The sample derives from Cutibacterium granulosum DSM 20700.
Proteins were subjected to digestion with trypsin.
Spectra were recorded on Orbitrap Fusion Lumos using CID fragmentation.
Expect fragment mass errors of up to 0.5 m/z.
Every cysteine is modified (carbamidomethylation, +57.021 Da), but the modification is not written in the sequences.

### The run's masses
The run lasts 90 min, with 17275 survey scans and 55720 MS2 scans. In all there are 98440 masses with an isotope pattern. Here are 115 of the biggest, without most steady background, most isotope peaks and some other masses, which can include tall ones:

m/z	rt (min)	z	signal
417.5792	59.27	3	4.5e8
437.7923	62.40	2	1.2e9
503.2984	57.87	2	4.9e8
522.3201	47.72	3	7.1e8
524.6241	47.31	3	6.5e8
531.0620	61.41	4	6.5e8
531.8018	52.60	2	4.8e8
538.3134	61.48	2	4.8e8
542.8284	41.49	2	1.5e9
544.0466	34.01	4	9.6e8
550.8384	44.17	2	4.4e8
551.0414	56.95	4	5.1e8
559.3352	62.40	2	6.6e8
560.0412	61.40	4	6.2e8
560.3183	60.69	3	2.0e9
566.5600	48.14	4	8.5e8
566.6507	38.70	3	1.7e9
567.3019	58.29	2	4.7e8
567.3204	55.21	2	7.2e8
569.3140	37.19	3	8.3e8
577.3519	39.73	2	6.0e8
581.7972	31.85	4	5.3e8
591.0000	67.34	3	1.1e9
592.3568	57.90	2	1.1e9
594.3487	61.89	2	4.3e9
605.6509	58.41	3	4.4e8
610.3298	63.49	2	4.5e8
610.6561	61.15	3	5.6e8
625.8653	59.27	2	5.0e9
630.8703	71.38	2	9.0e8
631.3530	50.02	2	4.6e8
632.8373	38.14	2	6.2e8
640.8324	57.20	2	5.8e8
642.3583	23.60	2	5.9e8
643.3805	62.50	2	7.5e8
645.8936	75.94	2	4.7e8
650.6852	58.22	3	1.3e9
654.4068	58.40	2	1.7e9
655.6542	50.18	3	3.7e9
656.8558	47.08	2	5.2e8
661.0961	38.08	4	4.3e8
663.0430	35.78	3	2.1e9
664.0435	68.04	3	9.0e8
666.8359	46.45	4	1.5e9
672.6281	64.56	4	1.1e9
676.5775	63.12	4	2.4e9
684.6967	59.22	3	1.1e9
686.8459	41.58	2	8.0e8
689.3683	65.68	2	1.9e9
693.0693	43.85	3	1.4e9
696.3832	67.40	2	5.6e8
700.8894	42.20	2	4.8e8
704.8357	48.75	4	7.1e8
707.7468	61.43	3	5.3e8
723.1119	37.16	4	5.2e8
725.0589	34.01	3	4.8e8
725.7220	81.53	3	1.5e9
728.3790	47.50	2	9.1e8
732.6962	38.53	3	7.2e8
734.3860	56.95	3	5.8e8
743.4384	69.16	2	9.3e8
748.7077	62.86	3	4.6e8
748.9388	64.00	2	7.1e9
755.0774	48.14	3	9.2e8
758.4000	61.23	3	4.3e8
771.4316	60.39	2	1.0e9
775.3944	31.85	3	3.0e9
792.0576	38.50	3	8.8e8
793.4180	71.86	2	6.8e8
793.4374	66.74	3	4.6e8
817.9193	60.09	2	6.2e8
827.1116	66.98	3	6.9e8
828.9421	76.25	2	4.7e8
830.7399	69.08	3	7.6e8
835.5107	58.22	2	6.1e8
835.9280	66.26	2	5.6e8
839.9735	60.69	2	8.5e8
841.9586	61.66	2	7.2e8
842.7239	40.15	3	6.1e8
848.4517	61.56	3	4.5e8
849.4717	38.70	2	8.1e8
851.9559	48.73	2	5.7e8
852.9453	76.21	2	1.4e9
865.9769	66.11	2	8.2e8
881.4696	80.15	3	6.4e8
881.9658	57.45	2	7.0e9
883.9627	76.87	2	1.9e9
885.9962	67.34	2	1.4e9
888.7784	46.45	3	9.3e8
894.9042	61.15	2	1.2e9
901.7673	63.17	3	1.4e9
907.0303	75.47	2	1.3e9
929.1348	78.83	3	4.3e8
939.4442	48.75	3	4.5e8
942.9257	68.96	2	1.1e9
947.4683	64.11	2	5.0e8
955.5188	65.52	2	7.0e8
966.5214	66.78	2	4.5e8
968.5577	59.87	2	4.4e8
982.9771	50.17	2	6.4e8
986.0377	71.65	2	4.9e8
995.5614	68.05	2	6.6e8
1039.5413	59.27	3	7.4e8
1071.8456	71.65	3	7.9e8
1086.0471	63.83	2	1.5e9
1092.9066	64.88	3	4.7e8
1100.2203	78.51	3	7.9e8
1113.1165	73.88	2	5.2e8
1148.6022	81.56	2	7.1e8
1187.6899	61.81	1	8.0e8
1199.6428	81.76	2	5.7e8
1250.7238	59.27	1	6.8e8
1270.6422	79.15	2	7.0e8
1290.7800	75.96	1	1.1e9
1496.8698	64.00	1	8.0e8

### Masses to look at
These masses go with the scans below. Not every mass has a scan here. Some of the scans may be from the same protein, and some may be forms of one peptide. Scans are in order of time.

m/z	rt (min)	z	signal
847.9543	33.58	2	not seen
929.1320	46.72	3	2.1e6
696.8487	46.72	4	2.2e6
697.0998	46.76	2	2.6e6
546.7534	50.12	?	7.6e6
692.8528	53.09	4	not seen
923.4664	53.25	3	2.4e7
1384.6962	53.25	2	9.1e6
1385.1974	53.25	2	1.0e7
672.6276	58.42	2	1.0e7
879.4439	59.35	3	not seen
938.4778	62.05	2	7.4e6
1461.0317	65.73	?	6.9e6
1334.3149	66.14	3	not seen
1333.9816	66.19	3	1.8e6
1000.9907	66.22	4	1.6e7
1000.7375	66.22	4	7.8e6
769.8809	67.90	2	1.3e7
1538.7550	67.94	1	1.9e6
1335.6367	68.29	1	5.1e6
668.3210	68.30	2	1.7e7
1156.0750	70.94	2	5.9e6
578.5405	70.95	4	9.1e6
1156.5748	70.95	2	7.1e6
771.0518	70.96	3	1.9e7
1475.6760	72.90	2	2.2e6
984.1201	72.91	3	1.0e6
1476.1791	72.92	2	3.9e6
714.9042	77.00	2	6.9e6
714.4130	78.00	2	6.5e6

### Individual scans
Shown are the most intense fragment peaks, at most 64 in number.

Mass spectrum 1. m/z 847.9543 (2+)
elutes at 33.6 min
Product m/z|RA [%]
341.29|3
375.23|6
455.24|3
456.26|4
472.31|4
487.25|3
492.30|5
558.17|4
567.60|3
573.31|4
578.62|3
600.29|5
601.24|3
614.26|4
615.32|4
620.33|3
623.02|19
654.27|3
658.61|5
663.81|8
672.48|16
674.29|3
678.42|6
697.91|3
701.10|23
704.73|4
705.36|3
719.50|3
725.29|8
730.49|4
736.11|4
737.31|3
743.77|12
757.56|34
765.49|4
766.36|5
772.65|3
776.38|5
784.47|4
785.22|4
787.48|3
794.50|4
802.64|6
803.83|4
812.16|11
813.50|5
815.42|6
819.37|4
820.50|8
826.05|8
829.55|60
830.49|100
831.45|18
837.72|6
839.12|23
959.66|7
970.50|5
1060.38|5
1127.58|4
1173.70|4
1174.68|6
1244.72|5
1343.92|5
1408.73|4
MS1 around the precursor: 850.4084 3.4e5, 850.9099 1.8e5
Top hit: TGQPANRPHTLAVGLY (almost certain)
Source protein: Aminopeptidase N (L860_00670, A0A9X5R3L7)
Peak annotations: 455.24 = b5, 623.02 = b12++, 672.48 = b13++, 701.10 = b14++, 725.29 = b7, 757.56 = b15++, 839.12 = prec-H2O++, 959.66 = b9, 970.50 = y9, 1173.70 = b11, 1244.72 = b12, 1343.92 = b13, 1408.73 = y13

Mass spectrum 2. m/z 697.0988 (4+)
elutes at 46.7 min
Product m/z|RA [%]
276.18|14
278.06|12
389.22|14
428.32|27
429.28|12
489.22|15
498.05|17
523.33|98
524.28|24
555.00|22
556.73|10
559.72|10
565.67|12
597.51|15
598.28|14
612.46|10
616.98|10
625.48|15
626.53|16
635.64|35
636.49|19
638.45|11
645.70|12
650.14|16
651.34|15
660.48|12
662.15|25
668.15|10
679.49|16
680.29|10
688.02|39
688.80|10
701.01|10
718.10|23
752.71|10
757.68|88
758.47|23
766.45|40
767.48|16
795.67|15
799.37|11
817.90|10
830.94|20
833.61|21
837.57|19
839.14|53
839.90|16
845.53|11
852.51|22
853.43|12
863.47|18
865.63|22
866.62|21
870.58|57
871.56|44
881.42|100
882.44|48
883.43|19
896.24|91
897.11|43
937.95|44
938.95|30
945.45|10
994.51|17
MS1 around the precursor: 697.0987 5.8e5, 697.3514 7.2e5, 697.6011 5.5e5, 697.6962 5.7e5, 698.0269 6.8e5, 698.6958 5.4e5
Top hit: TGQPANRPHTLAVGLYNLDDDM[Oxidation]LTR via the M+1 peak (about even); TGQPANRPHTLAVGLYN[Deamidated]LDDDM[Oxidation]LTR (less likely); TGQPAN[Deamidated]RPHTLAVGLYNLDDDM[Oxidation]LTR (less likely)
The extra dalton could be deamidation or an isotope peak.
Source protein: Aminopeptidase N (L860_00670, A0A9X5R3L7)
Peak annotations (top candidate): 276.18 = y2, 389.22 = y3, 635.64 = b18+++, 701.01 = b14++, 757.68 = b15++, 766.45 = y6, 767.48 = y6 iso1, 839.14 = b16++, 881.42 = y7, 882.44 = y7 iso1, 896.24 = b17++, 994.51 = y8

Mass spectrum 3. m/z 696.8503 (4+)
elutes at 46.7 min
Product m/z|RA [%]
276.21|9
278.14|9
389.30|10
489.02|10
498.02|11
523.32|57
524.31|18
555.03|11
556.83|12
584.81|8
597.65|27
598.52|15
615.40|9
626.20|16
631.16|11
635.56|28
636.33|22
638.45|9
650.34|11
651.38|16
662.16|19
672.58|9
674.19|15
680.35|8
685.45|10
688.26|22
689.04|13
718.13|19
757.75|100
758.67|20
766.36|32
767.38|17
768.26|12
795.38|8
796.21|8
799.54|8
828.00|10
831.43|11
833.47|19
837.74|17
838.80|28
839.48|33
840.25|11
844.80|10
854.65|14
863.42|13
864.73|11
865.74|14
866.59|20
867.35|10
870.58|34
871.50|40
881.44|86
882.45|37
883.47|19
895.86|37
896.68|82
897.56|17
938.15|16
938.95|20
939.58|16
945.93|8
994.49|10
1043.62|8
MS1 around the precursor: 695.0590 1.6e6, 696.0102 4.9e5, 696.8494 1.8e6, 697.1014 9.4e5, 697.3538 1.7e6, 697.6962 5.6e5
Top hit: TGQPANRPHTLAVGLYNLDDDM[Oxidation]LTR (almost certain)
Source protein: Aminopeptidase N (L860_00670, A0A9X5R3L7)
Peak annotations: 276.21 = y2, 389.30 = y3, 651.38 = y5, 672.58 = b13++, 757.75 = b15++, 766.36 = y6, 767.38 = y6 iso1, 799.54 = b22+++, 863.42 = y15++ or y7-H2O, 881.44 = y7, 882.45 = y7 iso1, 895.86 = b17++, 994.49 = y8

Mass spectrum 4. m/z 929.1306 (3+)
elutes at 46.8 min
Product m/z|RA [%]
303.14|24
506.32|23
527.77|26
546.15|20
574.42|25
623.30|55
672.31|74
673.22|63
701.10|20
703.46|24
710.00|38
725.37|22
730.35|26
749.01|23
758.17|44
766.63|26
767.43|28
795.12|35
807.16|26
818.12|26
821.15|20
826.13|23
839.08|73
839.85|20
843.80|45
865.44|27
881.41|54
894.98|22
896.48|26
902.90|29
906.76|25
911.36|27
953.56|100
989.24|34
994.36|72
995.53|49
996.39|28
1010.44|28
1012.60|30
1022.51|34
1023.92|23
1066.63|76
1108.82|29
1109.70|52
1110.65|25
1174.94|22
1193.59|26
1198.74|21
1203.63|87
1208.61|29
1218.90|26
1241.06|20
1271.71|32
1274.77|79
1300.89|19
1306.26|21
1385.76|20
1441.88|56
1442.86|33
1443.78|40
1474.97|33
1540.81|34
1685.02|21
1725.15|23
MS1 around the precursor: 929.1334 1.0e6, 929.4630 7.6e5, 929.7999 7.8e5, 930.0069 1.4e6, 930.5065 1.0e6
Top hit: TGQPANRPHTLAVGLYN[Deamidated]LDDDM[Oxidation]LTR (less likely); TGQPAN[Deamidated]RPHTLAVGLYNLDDDM[Oxidation]LTR (less likely); TGQ[Deamidated]PANRPHTLAVGLYNLDDDM[Oxidation]LTR (less likely); TGQPANRPHTLAVGLYNLDDDM[Oxidation]LTR via the M+1 peak (less likely)
Source protein: Aminopeptidase N (L860_00670, A0A9X5R3L7), if the peptide is right
Peak annotations (top candidate): 623.30 = b12++, 672.31 = b13++, 701.10 = b14++, 725.37 = b7, 766.63 = y6, 807.16 = y14++, 839.08 = b16++, 881.41 = y7, 896.48 = b17++, 994.36 = y8, 995.53 = y8 iso1, 1010.44 = b19++, 1109.70 = y9, 1110.65 = y9 iso1, 1306.26 = b24++, 1385.76 = y11

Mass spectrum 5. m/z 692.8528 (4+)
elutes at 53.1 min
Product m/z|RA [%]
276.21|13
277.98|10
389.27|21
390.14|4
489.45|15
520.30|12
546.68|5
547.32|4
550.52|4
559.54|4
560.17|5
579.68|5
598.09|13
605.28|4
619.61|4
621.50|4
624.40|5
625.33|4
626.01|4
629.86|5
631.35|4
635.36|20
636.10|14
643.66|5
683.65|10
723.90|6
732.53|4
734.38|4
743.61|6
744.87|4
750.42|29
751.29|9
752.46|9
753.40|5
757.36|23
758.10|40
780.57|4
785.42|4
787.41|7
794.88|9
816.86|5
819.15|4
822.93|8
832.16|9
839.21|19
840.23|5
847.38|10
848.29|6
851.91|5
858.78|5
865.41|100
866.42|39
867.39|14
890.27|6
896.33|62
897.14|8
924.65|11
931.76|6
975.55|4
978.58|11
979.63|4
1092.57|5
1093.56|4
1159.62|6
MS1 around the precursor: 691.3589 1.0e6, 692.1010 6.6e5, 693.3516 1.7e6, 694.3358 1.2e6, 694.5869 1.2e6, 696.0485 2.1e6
Compared with scan 3, this peptide measures about 15.99 Da lighter. Recurring here: that scan's b15++, b17++, y2 and y3. Shifted by that mass: scan 3's y5 to 635.36, y6 to 750.42, y7 to 865.41, y8 to 978.58.
Top hit: TGQPANRPHTLAVGLYNLDDDMLTR (highly likely)
Source protein: Aminopeptidase N (L860_00670, A0A9X5R3L7)
Peak annotations: 276.21 = y2, 389.27 = y3, 390.14 = y3 iso1, 520.30 = y4, 598.09 = b17+++, 635.36 = y5, 750.42 = y6, 751.29 = y6 iso1, 757.36 = b15++, 832.16 = b23+++, 839.21 = b16++, 847.38 = y7-H2O, 848.29 = y7-H2O iso1, 865.41 = y7, 866.42 = y7 iso1, 896.33 = b17++, 978.58 = y8, 979.63 = y8 iso1, 1092.57 = y9, 1093.56 = y9 iso1

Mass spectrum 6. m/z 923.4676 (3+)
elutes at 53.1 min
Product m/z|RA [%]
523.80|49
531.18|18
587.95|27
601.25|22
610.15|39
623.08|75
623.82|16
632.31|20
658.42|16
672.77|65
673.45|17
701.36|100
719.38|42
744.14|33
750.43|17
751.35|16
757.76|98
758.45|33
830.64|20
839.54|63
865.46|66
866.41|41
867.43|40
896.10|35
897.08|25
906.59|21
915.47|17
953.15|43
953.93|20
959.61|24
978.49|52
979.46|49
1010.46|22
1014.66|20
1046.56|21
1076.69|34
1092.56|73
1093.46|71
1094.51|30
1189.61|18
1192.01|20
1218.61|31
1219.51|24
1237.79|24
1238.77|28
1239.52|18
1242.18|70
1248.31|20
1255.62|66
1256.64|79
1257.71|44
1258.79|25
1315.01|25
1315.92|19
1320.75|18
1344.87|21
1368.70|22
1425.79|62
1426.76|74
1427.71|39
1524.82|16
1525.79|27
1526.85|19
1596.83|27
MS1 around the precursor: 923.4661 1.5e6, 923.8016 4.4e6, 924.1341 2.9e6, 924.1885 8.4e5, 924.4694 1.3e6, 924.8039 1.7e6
Same neutral mass as scan 5, at another charge and at about the same time. Recurring here: that scan's b15++, b17++, y6, y7, y8 and y9.
Top hit: TGQPANRPHTLAVGLYNLDDDMLTR (highly likely)
Source protein: Aminopeptidase N (L860_00670, A0A9X5R3L7)
Peak annotations: 623.08 = b12++, 672.77 = b13++, 701.36 = b14++, 750.43 = y6, 757.76 = b15++, 865.46 = y7, 866.41 = y7 iso1, 896.10 = b17++, 959.61 = b9, 978.49 = y8, 1010.46 = b19++, 1092.56 = y9, 1255.62 = y10, 1368.70 = y11, 1425.79 = y12, 1524.82 = y13

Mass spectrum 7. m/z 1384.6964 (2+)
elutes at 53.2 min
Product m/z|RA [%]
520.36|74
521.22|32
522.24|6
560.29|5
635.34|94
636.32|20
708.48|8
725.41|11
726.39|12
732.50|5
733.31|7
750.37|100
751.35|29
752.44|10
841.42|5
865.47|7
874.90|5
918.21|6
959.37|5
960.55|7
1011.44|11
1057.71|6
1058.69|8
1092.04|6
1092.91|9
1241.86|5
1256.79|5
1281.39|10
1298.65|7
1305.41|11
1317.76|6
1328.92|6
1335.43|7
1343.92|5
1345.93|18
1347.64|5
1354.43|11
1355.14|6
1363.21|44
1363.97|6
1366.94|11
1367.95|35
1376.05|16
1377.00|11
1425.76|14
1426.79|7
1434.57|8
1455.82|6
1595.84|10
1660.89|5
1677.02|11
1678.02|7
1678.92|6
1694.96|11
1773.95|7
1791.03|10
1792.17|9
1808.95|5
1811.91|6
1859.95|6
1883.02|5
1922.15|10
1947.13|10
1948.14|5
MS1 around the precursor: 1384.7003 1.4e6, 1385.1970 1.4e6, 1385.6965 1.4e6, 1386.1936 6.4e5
Same neutral mass as scan 6, in a different charge state and at about the same time. Recurring here: that scan's y6, y7 and y12.
Top hit: TGQPANRPHTLAVGLYNLDDDMLTR (almost certain)
Source protein: Aminopeptidase N (L860_00670, A0A9X5R3L7)
Peak annotations: 520.36 = y4, 521.22 = y4 iso1, 635.34 = y5, 636.32 = y5 iso1, 708.48 = b7-NH3, 725.41 = b7, 732.50 = y6-H2O, 733.31 = y6-NH3, 750.37 = y6, 751.35 = y6 iso1, 865.47 = y7, 960.55 = y8-H2O, 1241.86 = y22++, 1343.92 = b13, 1376.05 = prec-H2O++, 1425.76 = y12, 1426.79 = y12 iso1, 1595.84 = y14, 1677.02 = b16, 1678.02 = b16 iso1, 1773.95 = b17-NH3, 1791.03 = b17, 1792.17 = b17 iso1, 1947.13 = y17, 1948.14 = y17 iso1

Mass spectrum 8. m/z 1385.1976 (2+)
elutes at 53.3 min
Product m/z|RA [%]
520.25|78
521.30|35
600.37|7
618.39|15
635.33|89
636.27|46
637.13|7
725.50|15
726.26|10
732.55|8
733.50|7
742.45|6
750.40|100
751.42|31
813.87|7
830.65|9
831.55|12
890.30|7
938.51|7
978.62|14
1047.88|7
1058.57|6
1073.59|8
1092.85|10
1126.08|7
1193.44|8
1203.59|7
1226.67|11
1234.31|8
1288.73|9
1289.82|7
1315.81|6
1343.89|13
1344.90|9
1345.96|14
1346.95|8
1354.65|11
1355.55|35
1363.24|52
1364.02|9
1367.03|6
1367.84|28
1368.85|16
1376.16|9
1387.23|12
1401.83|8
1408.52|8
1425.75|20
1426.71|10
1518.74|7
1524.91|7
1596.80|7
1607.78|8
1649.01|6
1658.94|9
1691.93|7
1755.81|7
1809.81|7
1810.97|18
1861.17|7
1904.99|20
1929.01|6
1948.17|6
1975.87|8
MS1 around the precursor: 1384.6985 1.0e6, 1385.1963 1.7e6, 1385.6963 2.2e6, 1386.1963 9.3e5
Top hit: TGQPANRPHTLAVGLYNLDDDMLTR via the M+1 peak (highly likely)
Source protein: Aminopeptidase N (L860_00670, A0A9X5R3L7)
Peak annotations: 520.25 = y4, 521.30 = y4 iso1, 618.39 = y5-NH3, 635.33 = y5, 636.27 = y5 iso1, 725.50 = b7, 732.55 = y6-H2O, 750.40 = y6, 751.42 = y6 iso1, 978.62 = y8, 1092.85 = y9, 1193.44 = y21++, 1226.67 = b12-H2O, 1315.81 = a13, 1343.89 = b13, 1344.90 = b13 iso1, 1425.75 = y12, 1426.71 = y12 iso1, 1524.91 = y13, 1649.01 = a16, 1658.94 = b16-H2O, 1691.93 = y15-NH3, 1929.01 = y17-H2O

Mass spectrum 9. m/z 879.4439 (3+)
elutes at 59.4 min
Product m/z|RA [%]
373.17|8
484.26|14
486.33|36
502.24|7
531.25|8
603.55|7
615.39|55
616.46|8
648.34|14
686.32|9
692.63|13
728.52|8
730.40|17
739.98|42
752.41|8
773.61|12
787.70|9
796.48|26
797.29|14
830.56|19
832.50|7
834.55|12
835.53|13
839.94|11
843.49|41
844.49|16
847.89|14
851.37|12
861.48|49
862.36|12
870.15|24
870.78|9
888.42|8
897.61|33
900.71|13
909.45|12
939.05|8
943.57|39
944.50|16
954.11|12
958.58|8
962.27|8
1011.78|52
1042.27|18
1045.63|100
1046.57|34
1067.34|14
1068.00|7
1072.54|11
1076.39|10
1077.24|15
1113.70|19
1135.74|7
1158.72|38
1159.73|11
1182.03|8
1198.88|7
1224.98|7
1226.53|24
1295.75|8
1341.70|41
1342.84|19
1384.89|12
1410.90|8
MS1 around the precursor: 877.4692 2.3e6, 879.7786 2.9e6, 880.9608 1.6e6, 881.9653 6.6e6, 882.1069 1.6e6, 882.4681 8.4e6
Top hit: VRLDEGGTDVALDHLSDLDEPLTR (almost certain)
Source protein: Aminopeptidase N (L860_00670, A0A9X5R3L7)
Peak annotations: 484.26 = b4, 486.33 = y4, 615.39 = y5, 616.46 = y5 iso1, 648.34 = y11++, 730.40 = y6, 739.98 = b14++, 796.48 = b15++, 839.94 = b16++, 843.49 = y7, 844.49 = y7 iso1, 847.89 = y15++, 888.42 = b17-H2O++, 897.61 = b17++, 943.57 = b9, 944.50 = b9 iso1, 954.11 = b18++, 958.58 = y8, 1011.78 = b19++, 1045.63 = y9, 1046.57 = y9 iso1, 1076.39 = b20++, 1077.24 = y20++, 1113.70 = b11, 1158.72 = y10, 1159.73 = y10 iso1, 1182.03 = y22-H2O++, 1226.53 = b12, 1295.75 = y11, 1341.70 = b13, 1342.84 = b13 iso1, 1410.90 = y12

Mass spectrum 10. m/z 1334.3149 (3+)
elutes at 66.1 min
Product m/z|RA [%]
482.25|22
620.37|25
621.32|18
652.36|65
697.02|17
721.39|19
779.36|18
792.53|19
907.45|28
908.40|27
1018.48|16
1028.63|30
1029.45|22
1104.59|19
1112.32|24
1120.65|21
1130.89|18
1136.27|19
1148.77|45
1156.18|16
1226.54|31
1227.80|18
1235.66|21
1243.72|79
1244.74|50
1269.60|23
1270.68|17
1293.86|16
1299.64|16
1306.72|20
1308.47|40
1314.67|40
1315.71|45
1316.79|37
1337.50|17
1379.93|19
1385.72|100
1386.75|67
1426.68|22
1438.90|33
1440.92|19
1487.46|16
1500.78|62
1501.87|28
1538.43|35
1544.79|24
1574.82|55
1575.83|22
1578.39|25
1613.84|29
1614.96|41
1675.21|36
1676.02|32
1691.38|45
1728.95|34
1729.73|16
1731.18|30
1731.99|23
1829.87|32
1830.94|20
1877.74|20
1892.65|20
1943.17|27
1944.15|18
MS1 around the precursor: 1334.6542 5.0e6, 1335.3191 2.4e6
Top hit: KAWAYTADQ[Deamidated]LSTTHPISADITDLDAASQNFDGITYAK (about even); KAWAYTADQLSTTHPISADITDLDAASQNFDGITYAK via the M+1 peak (less likely)
The extra dalton could be deamidation or an isotope peak.
Source protein: Aminopeptidase N (L860_00670, A0A9X5R3L7), if the peptide is right
Peak annotations (top candidate): 482.25 = y4, 620.37 = b5, 652.36 = y6, 721.39 = b6, 792.53 = b7, 907.45 = b8, 1018.48 = b9-H2O, 1028.63 = y9, 1136.27 = b32+++, 1156.18 = y22-H2O++, 1243.72 = y11, 1244.74 = y11 iso1, 1299.64 = b24-H2O++, 1308.47 = b24++, 1314.67 = y12, 1379.93 = b26++, 1385.72 = y13, 1386.75 = y13 iso1, 1426.68 = y27++, 1487.46 = b28++, 1500.78 = y14, 1501.87 = y14 iso1, 1613.84 = y15, 1675.21 = b31++, 1691.38 = y32++, 1728.95 = y16, 1829.87 = y17, 1830.94 = y17 iso1, 1892.65 = b35++ or y35-H2O++

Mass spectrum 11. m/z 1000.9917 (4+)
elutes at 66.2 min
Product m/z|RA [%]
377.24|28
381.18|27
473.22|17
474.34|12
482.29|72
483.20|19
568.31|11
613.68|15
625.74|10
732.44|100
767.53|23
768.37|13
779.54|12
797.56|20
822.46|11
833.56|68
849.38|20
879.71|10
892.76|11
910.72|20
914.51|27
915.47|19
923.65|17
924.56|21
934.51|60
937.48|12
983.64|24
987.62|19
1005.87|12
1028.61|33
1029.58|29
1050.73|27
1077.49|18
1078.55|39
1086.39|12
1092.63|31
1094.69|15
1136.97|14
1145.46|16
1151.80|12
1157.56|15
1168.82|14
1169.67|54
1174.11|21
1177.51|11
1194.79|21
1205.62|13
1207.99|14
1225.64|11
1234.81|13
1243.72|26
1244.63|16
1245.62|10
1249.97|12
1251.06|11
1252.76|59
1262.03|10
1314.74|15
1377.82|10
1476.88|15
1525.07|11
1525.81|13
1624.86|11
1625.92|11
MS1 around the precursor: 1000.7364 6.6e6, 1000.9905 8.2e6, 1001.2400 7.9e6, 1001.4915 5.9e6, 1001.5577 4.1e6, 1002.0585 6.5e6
Top hit: KAWAYTADQLSTTHPISADITDLDAASQNFDGITYAK via the M+1 peak (highly likely)
Source protein: Aminopeptidase N (L860_00670, A0A9X5R3L7)
Peak annotations: 381.18 = y3, 482.29 = y4, 483.20 = y4 iso1, 767.53 = y7, 768.37 = y7 iso1, 914.51 = y8, 915.47 = y8 iso1, 1028.61 = y9, 1078.55 = b30+++, 1086.39 = b20++, 1136.97 = b21++, 1225.64 = y11-H2O, 1243.72 = y11, 1244.63 = y11 iso1, 1314.74 = y12

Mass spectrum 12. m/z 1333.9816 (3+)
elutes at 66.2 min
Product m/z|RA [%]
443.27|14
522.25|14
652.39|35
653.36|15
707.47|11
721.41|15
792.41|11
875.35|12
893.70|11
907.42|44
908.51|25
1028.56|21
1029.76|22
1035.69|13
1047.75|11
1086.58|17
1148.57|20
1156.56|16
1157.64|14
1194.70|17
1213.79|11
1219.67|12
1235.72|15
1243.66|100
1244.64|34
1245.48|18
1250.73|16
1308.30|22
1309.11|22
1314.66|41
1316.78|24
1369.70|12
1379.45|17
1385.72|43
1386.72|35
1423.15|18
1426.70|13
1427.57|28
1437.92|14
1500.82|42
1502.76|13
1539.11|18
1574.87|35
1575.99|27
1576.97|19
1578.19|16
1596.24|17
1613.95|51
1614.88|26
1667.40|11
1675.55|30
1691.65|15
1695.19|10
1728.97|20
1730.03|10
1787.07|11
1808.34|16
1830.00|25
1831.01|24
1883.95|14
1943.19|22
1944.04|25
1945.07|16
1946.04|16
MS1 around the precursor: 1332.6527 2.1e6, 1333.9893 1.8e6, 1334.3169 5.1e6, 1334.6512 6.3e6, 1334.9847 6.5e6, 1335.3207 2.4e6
Top hit: KAWAYTADQLSTTHPISADITDLDAASQNFDGITYAK (almost certain)
Source protein: Aminopeptidase N (L860_00670, A0A9X5R3L7)
Peak annotations: 652.39 = y6, 653.36 = y6 iso1, 721.41 = b6, 792.41 = b7, 907.42 = b8, 908.51 = b8 iso1, 1028.56 = y9, 1029.76 = y19++ or b19++, 1035.69 = b9, 1148.57 = b10, 1156.56 = y10, 1157.64 = y10 iso1, 1213.79 = y23++, 1235.72 = b11, 1243.66 = y11, 1244.64 = y11 iso1, 1250.73 = b23++, 1308.30 = b24++, 1314.66 = y12, 1379.45 = b26++, 1385.72 = y13, 1386.72 = y13 iso1, 1423.15 = b27++, 1426.70 = y27++, 1437.92 = b13, 1500.82 = y14, 1574.87 = b14, 1575.99 = b14 iso1, 1613.95 = y15, 1614.88 = y15 iso1, 1728.97 = y16, 1730.03 = y16 iso1, 1808.34 = y34++, 1830.00 = y17, 1831.01 = y17 iso1, 1943.19 = y18 or b18

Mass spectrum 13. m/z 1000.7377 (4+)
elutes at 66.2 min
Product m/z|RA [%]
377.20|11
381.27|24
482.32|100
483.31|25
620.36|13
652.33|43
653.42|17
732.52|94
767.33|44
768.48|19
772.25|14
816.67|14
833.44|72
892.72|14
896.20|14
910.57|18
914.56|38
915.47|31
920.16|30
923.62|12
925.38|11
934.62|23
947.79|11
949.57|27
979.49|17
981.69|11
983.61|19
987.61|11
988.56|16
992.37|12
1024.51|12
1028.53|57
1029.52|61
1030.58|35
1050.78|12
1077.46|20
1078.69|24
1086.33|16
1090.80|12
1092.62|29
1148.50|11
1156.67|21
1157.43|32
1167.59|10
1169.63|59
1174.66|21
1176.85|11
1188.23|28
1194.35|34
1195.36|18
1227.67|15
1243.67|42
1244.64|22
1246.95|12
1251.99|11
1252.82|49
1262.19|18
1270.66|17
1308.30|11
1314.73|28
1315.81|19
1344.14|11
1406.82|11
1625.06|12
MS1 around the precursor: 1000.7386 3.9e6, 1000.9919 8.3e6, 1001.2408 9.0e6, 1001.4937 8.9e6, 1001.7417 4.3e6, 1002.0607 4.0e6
Same neutral mass as scan 12, in a different charge state and at about the same time. Recurring here: that scan's b10, b24++, y6, y9, y10, y11 and y12.
Top hit: KAWAYTADQLSTTHPISADITDLDAASQNFDGITYAK (highly likely)
Source protein: Aminopeptidase N (L860_00670, A0A9X5R3L7)
Peak annotations: 381.27 = y3, 482.32 = y4, 483.31 = y4 iso1, 620.36 = b5, 652.33 = y6, 653.42 = y6 iso1, 767.33 = y7, 768.48 = y7 iso1, 896.20 = b25+++, 914.56 = y8, 920.16 = b26+++, 1028.53 = y9, 1029.52 = y19++ or b19++, 1078.69 = b30+++, 1086.33 = b20++, 1148.50 = b10, 1156.67 = y10, 1194.35 = b22++, 1243.67 = y11, 1244.64 = y11 iso1, 1308.30 = b24++, 1314.73 = y12, 1315.81 = y12 iso1, 1344.14 = b25++

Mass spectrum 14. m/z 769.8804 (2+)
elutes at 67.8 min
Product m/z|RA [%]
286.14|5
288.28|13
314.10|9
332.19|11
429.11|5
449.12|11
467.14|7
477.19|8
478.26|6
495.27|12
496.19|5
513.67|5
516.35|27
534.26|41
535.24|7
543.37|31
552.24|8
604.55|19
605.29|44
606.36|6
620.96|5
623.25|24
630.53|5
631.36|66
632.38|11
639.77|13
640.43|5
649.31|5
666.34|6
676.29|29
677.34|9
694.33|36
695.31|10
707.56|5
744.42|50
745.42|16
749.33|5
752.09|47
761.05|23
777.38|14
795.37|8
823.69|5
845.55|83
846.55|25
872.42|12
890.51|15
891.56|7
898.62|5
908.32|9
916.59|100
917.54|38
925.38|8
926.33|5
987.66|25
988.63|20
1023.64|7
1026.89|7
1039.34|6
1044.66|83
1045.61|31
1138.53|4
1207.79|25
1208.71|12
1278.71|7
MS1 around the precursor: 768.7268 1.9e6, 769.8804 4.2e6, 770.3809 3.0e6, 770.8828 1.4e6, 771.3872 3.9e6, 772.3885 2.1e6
Top hit: EMAYGAATLDDLLR (almost certain)
Source protein: Aminopeptidase N (L860_00670, A0A9X5R3L7)
Peak annotations: 288.28 = y2, 314.10 = b3-H2O, 332.19 = b3, 477.19 = b4-H2O, 495.27 = b4, 496.19 = b4 iso1, 516.35 = y4, 534.26 = b5-H2O, 552.24 = b5, 604.55 = y11++, 605.29 = b6-H2O, 606.36 = b6-H2O iso1, 623.25 = b6, 631.36 = y5, 632.38 = y5 iso1, 639.77 = y12++, 666.34 = a7, 676.29 = b7-H2O, 677.34 = b7-H2O iso1, 694.33 = b7, 695.31 = b7 iso1, 744.42 = y6, 745.42 = y6 iso1, 761.05 = prec-H2O++, 777.38 = b8-H2O, 795.37 = b8, 845.55 = y7, 846.55 = y7 iso1, 890.51 = b9-H2O, 891.56 = b9-H2O iso1, 898.62 = y8-H2O, 916.59 = y8, 917.54 = y8 iso1, 987.66 = y9, 1023.64 = b10, 1044.66 = y10, 1045.61 = y10 iso1, 1138.53 = b11, 1207.79 = y11, 1208.71 = y11 iso1, 1278.71 = y12

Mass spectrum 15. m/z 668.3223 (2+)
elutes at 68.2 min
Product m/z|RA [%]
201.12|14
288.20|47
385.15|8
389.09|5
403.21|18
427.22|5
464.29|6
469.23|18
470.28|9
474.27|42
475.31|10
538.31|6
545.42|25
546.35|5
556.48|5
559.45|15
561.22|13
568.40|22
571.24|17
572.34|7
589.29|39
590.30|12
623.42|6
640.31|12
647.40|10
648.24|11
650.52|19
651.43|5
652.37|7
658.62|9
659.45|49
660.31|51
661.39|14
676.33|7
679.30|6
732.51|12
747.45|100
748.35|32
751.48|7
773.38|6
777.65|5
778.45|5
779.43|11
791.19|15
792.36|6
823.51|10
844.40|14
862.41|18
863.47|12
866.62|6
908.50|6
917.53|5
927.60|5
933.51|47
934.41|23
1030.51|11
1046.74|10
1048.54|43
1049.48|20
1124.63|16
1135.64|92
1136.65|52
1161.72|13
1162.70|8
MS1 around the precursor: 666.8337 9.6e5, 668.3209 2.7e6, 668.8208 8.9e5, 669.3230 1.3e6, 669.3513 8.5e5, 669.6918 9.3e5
Top hit: SLSDWSDAWLR (almost certain)
Source protein: Aminopeptidase N (L860_00670, A0A9X5R3L7)
Peak annotations: 201.12 = b2, 288.20 = y2 or b3, 385.15 = b4-H2O, 403.21 = b4, 474.27 = y3, 475.31 = y3 iso1, 545.42 = y4, 546.35 = y4 iso1, 559.45 = y9-H2O++, 568.40 = y9++, 571.24 = b5-H2O, 572.34 = b5-H2O iso1, 589.29 = b5, 590.30 = b5 iso1, 659.45 = prec-H2O++, 660.31 = y5, 661.39 = y5 iso1, 676.33 = b6, 747.45 = y6, 748.35 = y6 iso1, 773.38 = b7-H2O, 844.40 = b8-H2O, 862.41 = b8, 863.47 = b8 iso1, 933.51 = y7, 934.41 = y7 iso1, 1030.51 = b9-H2O or y8-H2O, 1048.54 = y8, 1049.48 = y8 iso1, 1135.64 = y9, 1136.65 = y9 iso1

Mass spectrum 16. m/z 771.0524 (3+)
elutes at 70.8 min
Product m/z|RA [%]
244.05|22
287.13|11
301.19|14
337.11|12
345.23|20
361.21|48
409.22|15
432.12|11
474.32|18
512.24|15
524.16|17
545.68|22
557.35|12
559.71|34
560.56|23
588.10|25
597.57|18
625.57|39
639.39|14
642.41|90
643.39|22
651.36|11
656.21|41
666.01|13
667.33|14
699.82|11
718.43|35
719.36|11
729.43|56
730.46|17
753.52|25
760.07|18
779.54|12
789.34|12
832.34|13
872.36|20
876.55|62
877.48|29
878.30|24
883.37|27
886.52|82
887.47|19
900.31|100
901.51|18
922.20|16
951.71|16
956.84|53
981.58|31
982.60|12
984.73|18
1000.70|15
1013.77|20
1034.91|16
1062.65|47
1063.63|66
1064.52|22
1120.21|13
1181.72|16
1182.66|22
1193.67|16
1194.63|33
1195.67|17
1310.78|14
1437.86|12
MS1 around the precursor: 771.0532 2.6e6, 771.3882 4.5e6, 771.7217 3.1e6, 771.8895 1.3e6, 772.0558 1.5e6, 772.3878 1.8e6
Top hit: ANTILHEMAHMWFGDLVTPK (almost certain)
Source protein: Aminopeptidase N (L860_00670, A0A9X5R3L7)
Peak annotations: 244.05 = y2, 287.13 = b3, 345.23 = y3, 557.35 = y5, 559.71 = b10++, 597.57 = y10++, 625.57 = b11++, 666.01 = y11++, 718.43 = b12++, 729.43 = y7, 730.46 = y7 iso1, 779.54 = b7, 876.55 = y8, 877.48 = y8 iso1, 900.31 = y15++, 956.84 = y16++, 981.58 = b9, 982.60 = b9 iso1, 1034.91 = b18++, 1062.65 = y9, 1063.63 = y18++, 1193.67 = y10

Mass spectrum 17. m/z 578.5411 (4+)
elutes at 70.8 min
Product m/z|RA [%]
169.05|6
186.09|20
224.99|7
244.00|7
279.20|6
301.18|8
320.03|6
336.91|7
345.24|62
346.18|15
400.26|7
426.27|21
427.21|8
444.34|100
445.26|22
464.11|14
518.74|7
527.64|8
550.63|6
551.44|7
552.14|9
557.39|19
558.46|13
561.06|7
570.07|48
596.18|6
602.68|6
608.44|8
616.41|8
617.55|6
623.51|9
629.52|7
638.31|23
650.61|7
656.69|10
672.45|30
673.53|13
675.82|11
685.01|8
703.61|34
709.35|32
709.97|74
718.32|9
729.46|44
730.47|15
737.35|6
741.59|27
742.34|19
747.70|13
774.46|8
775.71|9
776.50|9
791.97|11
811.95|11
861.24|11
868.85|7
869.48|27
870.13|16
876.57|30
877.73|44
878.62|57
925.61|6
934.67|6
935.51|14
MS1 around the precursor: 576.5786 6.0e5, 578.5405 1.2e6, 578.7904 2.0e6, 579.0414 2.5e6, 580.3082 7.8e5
Same neutral mass as scan 16, at another charge and at about the same time. Shared peaks include that scan's b12++, y3, y5, y7 and y8.
Top hit: ANTILHEMAHMWFGDLVTPK (almost certain)
Source protein: Aminopeptidase N (L860_00670, A0A9X5R3L7)
Peak annotations: 169.05 = b2-NH3, 186.09 = b2, 279.20 = y5++, 336.91 = y6++, 345.24 = y3, 400.26 = b4, 426.27 = y4-H2O, 427.21 = y4-H2O iso1, 444.34 = y4, 445.26 = y4 iso1, 557.39 = y5, 616.41 = b11-H2O++, 623.51 = b16+++, 638.31 = y16+++, 672.45 = y6, 673.53 = y6 iso1, 675.82 = y17+++, 709.35 = y18+++ or b12-H2O++, 718.32 = b12++, 729.46 = y7, 730.47 = y7 iso1, 747.70 = y19+++, 791.97 = b13++, 876.57 = y8, 877.73 = b15++, 925.61 = b16-H2O++, 934.67 = b16++

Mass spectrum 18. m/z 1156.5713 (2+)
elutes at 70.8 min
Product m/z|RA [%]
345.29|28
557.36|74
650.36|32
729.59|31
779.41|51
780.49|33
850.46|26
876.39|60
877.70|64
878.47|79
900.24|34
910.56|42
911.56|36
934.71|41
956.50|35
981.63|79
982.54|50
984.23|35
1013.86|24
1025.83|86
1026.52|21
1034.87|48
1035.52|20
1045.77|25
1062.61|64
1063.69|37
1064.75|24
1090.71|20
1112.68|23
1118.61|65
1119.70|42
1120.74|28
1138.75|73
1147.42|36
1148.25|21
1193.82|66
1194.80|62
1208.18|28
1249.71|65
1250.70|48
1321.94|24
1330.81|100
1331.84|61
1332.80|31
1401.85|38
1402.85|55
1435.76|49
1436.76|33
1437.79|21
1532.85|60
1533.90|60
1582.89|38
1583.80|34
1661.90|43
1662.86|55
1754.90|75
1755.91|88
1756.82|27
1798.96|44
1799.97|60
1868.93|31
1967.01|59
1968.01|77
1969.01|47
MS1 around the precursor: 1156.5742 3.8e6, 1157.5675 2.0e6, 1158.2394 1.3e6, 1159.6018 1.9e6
Against scan 16, the neutral mass is about 0.99 Da heavier. Shared peaks include that scan's y3, y5, y7, y8, y9, y10, y15++ and y16++.
Top hit: AN[Deamidated]TILHEMAHMWFGDLVTPK (about even); ANTILHEMAHMWFGDLVTPK via the M+1 peak (about even)
The extra dalton could be deamidation or an isotope peak.
Source protein: Aminopeptidase N (L860_00670, A0A9X5R3L7)
Peak annotations (top candidate): 345.29 = y3, 557.36 = y5, 729.59 = y7, 876.39 = y8, 900.24 = y15++, 956.50 = y16++, 1045.77 = y9-NH3, 1062.61 = y9, 1063.69 = y9 iso1, 1147.42 = prec-H2O++, 1193.82 = y10, 1194.80 = y10 iso1, 1330.81 = y11, 1331.84 = y11 iso1, 1401.85 = y12, 1532.85 = y13, 1533.90 = y13 iso1, 1661.90 = y14, 1662.86 = y14 iso1, 1798.96 = y15, 1799.97 = y15 iso1, 1868.93 = b16

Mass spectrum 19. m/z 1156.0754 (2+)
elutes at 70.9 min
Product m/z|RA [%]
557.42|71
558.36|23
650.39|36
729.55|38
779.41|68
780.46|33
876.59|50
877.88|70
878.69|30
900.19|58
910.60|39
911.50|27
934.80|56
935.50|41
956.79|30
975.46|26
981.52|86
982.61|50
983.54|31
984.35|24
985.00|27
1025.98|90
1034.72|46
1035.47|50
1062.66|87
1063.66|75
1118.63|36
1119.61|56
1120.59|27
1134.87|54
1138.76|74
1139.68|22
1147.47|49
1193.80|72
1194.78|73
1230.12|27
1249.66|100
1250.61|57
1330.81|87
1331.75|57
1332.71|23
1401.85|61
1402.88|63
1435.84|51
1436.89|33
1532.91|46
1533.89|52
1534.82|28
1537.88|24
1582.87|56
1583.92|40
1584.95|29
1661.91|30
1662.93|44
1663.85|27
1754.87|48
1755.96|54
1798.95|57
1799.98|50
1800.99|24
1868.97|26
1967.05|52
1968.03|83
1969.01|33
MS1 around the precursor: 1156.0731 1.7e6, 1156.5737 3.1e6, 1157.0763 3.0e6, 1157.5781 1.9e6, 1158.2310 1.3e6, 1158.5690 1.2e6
Same neutral mass as scan 16, at another charge and at about the same time. Shared peaks include scan 16's b9, y5, y7, y8, y9, y10, y15++ and y16++.
Top hit: ANTILHEMAHMWFGDLVTPK (almost certain)
Source protein: Aminopeptidase N (L860_00670, A0A9X5R3L7)
Peak annotations: 557.42 = y5, 558.36 = y5 iso1, 650.39 = b6, 729.55 = y7, 779.41 = b7, 780.46 = b7 iso1, 876.59 = y8, 900.19 = y15++, 910.60 = b8, 911.50 = b8 iso1, 956.79 = y16++, 981.52 = b9, 982.61 = b9 iso1, 1062.66 = y9, 1118.63 = b10, 1147.47 = prec-H2O++, 1193.80 = y10, 1249.66 = b11, 1250.61 = b11 iso1, 1330.81 = y11, 1331.75 = y11 iso1, 1401.85 = y12, 1402.88 = y12 iso1, 1435.84 = b12, 1436.89 = b12 iso1, 1532.91 = y13, 1533.89 = y13 iso1, 1582.87 = b13, 1583.92 = b13 iso1, 1661.91 = y14, 1754.87 = b15, 1755.96 = b15 iso1, 1798.95 = y15, 1799.98 = y15 iso1, 1967.05 = b17

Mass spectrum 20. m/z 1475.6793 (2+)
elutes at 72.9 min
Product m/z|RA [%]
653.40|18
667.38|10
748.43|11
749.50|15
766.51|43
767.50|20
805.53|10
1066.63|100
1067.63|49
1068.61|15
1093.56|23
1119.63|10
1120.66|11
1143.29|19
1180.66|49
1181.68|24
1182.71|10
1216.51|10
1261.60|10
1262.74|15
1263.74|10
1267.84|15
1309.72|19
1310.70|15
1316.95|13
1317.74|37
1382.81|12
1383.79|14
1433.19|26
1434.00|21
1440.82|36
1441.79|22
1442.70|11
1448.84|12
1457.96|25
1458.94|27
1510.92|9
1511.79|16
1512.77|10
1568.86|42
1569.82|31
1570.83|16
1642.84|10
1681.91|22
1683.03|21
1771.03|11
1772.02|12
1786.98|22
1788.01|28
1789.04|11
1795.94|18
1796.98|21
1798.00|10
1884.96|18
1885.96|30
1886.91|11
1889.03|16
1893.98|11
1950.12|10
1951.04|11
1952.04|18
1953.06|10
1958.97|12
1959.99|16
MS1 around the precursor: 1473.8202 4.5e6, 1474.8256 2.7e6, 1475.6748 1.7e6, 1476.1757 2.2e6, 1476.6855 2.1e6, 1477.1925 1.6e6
Top hit: YDQIFVPEYNLGAMENPGCVTFTER (almost certain)
Source protein: Aminopeptidase N (L860_00670, A0A9X5R3L7)
Peak annotations: 653.40 = y5, 667.38 = b5, 748.43 = b6-H2O, 749.50 = b6-NH3, 766.51 = b6, 767.50 = b6 iso1, 1066.63 = y9, 1067.63 = y9 iso1, 1180.66 = y10, 1181.68 = y10 iso1, 1309.72 = y11, 1310.70 = y11 iso1, 1382.81 = b11, 1440.82 = y12, 1441.79 = y12 iso1, 1510.92 = b13, 1511.79 = y13, 1512.77 = y13 iso1, 1568.86 = y14, 1569.82 = y14 iso1, 1681.91 = y15, 1683.03 = y15 iso1, 1771.03 = b15, 1772.02 = b15 iso1, 1795.94 = y16, 1796.98 = y16 iso1, 1884.96 = b16, 1958.97 = y17, 1959.99 = y17 iso1

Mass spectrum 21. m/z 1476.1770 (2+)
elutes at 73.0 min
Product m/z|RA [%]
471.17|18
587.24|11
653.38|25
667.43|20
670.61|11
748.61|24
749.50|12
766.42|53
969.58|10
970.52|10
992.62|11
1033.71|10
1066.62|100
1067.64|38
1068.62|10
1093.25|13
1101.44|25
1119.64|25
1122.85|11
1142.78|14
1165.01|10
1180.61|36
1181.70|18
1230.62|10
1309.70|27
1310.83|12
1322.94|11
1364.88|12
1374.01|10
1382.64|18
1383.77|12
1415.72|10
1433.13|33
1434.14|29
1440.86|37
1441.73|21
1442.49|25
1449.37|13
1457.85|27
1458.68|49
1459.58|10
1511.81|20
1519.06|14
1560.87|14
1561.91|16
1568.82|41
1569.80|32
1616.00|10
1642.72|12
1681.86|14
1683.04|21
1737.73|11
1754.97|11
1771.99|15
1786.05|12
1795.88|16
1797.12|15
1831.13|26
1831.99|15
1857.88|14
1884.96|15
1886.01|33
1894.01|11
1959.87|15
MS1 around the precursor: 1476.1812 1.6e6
Compared with scan 20, the neutral mass is about 1.00 Da heavier. Recurring here: scan 20's b5, b6, y5, y9, y10, y11, y14 and y15.
Top hit: YDQIFVPEYN[Deamidated]LGAMENPGCVTFTER (more likely than not); YDQIFVPEYNLGAMENPGCVTFTER via the M+1 peak (less likely)
The extra dalton could be deamidation or an isotope peak.
Source protein: Aminopeptidase N (L860_00670, A0A9X5R3L7)
Peak annotations (top candidate): 653.38 = y5, 667.43 = b5, 766.42 = b6, 969.58 = y8, 992.62 = b8, 1066.62 = y9, 1067.64 = y9 iso1, 1180.61 = y10, 1181.70 = y10 iso1, 1309.70 = y11, 1310.83 = y11 iso1, 1383.77 = b11, 1440.86 = y12 or b12, 1511.81 = y13 or b13, 1568.82 = y14, 1569.80 = y14 iso1, 1642.72 = b14, 1681.86 = y15, 1754.97 = b15-NH3, 1771.99 = b15, 1886.01 = b16, 1959.87 = y17

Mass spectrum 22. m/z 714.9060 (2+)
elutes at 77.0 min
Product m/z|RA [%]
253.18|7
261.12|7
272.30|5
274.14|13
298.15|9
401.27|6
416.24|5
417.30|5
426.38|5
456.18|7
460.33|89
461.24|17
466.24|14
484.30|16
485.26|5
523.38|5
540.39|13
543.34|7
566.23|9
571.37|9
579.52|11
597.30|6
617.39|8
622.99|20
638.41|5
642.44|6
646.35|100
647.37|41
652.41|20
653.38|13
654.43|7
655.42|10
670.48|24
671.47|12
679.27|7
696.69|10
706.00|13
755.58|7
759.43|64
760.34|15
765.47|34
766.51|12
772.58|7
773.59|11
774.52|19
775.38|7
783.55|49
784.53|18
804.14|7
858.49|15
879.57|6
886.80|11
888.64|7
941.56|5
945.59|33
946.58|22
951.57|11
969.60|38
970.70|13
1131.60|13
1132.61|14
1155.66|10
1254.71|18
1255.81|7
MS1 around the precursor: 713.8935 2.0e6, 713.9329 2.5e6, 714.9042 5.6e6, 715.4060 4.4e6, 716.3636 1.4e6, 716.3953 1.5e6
Top hit: ALLWSVLWN[Deamidated]AVR (highly likely)
Source protein: Aminopeptidase N (L860_00670, A0A9X5R3L7)
Peak annotations: 274.14 = y2, 298.15 = b3, 460.33 = y4, 461.24 = y4 iso1, 466.24 = b4-H2O, 484.30 = b4, 485.26 = b4 iso1, 543.34 = a5, 566.23 = y9++, 571.37 = b5, 622.99 = y10++, 642.44 = a6, 646.35 = y5, 647.37 = y5 iso1, 652.41 = b6-H2O, 670.48 = b6, 671.47 = b6 iso1, 706.00 = prec-H2O++, 755.58 = a7, 759.43 = y6, 760.34 = y6 iso1, 765.47 = b7-H2O, 766.51 = b7-H2O iso1, 783.55 = b7, 784.53 = b7 iso1, 858.49 = y7, 941.56 = a8, 945.59 = y8, 946.58 = y8 iso1, 951.57 = b8-H2O, 969.60 = b8, 970.70 = b8 iso1, 1131.60 = y9, 1155.66 = b10, 1254.71 = b11, 1255.81 = b11 iso1

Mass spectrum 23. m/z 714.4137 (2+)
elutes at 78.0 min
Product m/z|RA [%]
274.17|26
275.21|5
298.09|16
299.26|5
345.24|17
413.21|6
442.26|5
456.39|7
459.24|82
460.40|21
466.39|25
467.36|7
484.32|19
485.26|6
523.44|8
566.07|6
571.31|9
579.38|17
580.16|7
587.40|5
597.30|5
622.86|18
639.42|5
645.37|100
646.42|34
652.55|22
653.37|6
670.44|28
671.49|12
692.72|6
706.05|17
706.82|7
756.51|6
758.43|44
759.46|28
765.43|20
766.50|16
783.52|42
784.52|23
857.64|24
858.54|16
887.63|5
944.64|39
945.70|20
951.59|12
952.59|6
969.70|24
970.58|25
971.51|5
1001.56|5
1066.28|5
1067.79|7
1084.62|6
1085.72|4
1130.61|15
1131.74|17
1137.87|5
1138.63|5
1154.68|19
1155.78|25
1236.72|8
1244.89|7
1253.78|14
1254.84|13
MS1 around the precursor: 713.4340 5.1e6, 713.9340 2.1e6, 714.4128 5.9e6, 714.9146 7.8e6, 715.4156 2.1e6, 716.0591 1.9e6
Against scan 22, the neutral mass is about 0.98 Da lighter. Shared peaks include scan 22's b4, b5, b6, b7, b8, y2 and y9++.
Top hit: ALLWSVLWNAVR (almost certain)
Source protein: Aminopeptidase N (L860_00670, A0A9X5R3L7)
Peak annotations: 274.17 = y2, 345.24 = y3, 442.26 = y4-NH3, 456.39 = a4, 459.24 = y4, 460.40 = y4 iso1, 466.39 = b4-H2O, 467.36 = b4-H2O iso1, 484.32 = b4, 485.26 = b4 iso1, 566.07 = y9++, 571.31 = b5, 645.37 = y5, 646.42 = y5 iso1, 670.44 = b6, 671.49 = b6 iso1, 758.43 = y6, 759.46 = y6 iso1, 765.43 = b7-H2O, 783.52 = b7, 784.52 = b7 iso1, 857.64 = y7, 858.54 = y7 iso1, 944.64 = y8, 945.70 = y8 iso1, 951.59 = b8-H2O, 969.70 = b8, 1130.61 = y9, 1154.68 = b10, 1236.72 = b11-NH3, 1253.78 = b11, 1254.84 = b11 iso1

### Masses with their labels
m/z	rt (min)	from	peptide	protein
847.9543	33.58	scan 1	TGQPANRPHTLAVGLY	Aminopeptidase N (A0A9X5R3L7)
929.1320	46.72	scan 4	TGQPANRPHTLAVGLYN[Deamidated]LDDDM[Oxidation]LTR (only a guess)	Aminopeptidase N (A0A9X5R3L7), if the peptide is right
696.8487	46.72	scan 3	TGQPANRPHTLAVGLYNLDDDM[Oxidation]LTR	Aminopeptidase N (A0A9X5R3L7)
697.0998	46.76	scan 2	TGQPANRPHTLAVGLYNLDDDM[Oxidation]LTR via the M+1 peak (uncertain)	Aminopeptidase N (A0A9X5R3L7)
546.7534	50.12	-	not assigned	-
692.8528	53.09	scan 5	TGQPANRPHTLAVGLYNLDDDMLTR	Aminopeptidase N (A0A9X5R3L7)
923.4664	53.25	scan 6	TGQPANRPHTLAVGLYNLDDDMLTR	Aminopeptidase N (A0A9X5R3L7)
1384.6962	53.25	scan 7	TGQPANRPHTLAVGLYNLDDDMLTR	Aminopeptidase N (A0A9X5R3L7)
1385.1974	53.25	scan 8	TGQPANRPHTLAVGLYNLDDDMLTR via the M+1 peak	Aminopeptidase N (A0A9X5R3L7)
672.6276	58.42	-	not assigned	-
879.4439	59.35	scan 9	VRLDEGGTDVALDHLSDLDEPLTR	Aminopeptidase N (A0A9X5R3L7)
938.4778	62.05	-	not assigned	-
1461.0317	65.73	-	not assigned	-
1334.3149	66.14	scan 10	KAWAYTADQ[Deamidated]LSTTHPISADITDLDAASQNFDGITYAK (uncertain)	Aminopeptidase N (A0A9X5R3L7), if the peptide is right
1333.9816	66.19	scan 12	KAWAYTADQLSTTHPISADITDLDAASQNFDGITYAK	Aminopeptidase N (A0A9X5R3L7)
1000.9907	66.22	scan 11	KAWAYTADQLSTTHPISADITDLDAASQNFDGITYAK via the M+1 peak	Aminopeptidase N (A0A9X5R3L7)
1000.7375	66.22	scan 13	KAWAYTADQLSTTHPISADITDLDAASQNFDGITYAK	Aminopeptidase N (A0A9X5R3L7)
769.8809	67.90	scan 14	EMAYGAATLDDLLR	Aminopeptidase N (A0A9X5R3L7)
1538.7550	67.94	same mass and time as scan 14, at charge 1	EMAYGAATLDDLLR	Aminopeptidase N (A0A9X5R3L7)
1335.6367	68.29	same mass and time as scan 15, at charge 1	SLSDWSDAWLR	Aminopeptidase N (A0A9X5R3L7)
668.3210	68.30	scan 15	SLSDWSDAWLR	Aminopeptidase N (A0A9X5R3L7)
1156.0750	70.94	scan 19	ANTILHEMAHMWFGDLVTPK	Aminopeptidase N (A0A9X5R3L7)
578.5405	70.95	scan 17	ANTILHEMAHMWFGDLVTPK	Aminopeptidase N (A0A9X5R3L7)
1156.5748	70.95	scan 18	AN[Deamidated]TILHEMAHMWFGDLVTPK (uncertain)	Aminopeptidase N (A0A9X5R3L7)
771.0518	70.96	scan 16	ANTILHEMAHMWFGDLVTPK	Aminopeptidase N (A0A9X5R3L7)
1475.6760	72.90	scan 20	YDQIFVPEYNLGAMENPGCVTFTER	Aminopeptidase N (A0A9X5R3L7)
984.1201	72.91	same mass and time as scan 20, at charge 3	YDQIFVPEYNLGAMENPGCVTFTER	Aminopeptidase N (A0A9X5R3L7)
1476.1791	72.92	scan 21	YDQIFVPEYN[Deamidated]LGAMENPGCVTFTER (uncertain)	Aminopeptidase N (A0A9X5R3L7)
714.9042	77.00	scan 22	ALLWSVLWN[Deamidated]AVR	Aminopeptidase N (A0A9X5R3L7)
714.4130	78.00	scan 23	ALLWSVLWNAVR	Aminopeptidase N (A0A9X5R3L7)

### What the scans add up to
- Scans 1, 2, 3, 5, 6, 7, 8, 9, 11, 12, 13, 14, 15, 16, 17, 18, 19, 20, 21, 22 and 23: 9 peptides of Aminopeptidase N (L860_00670, A0A9X5R3L7). These scans cover residues 258-282, 298-317, 355-391, 418-431, 440-450, 482-506 and 545-580 of its 854 residues. Scans 4 and 10 may belong here too.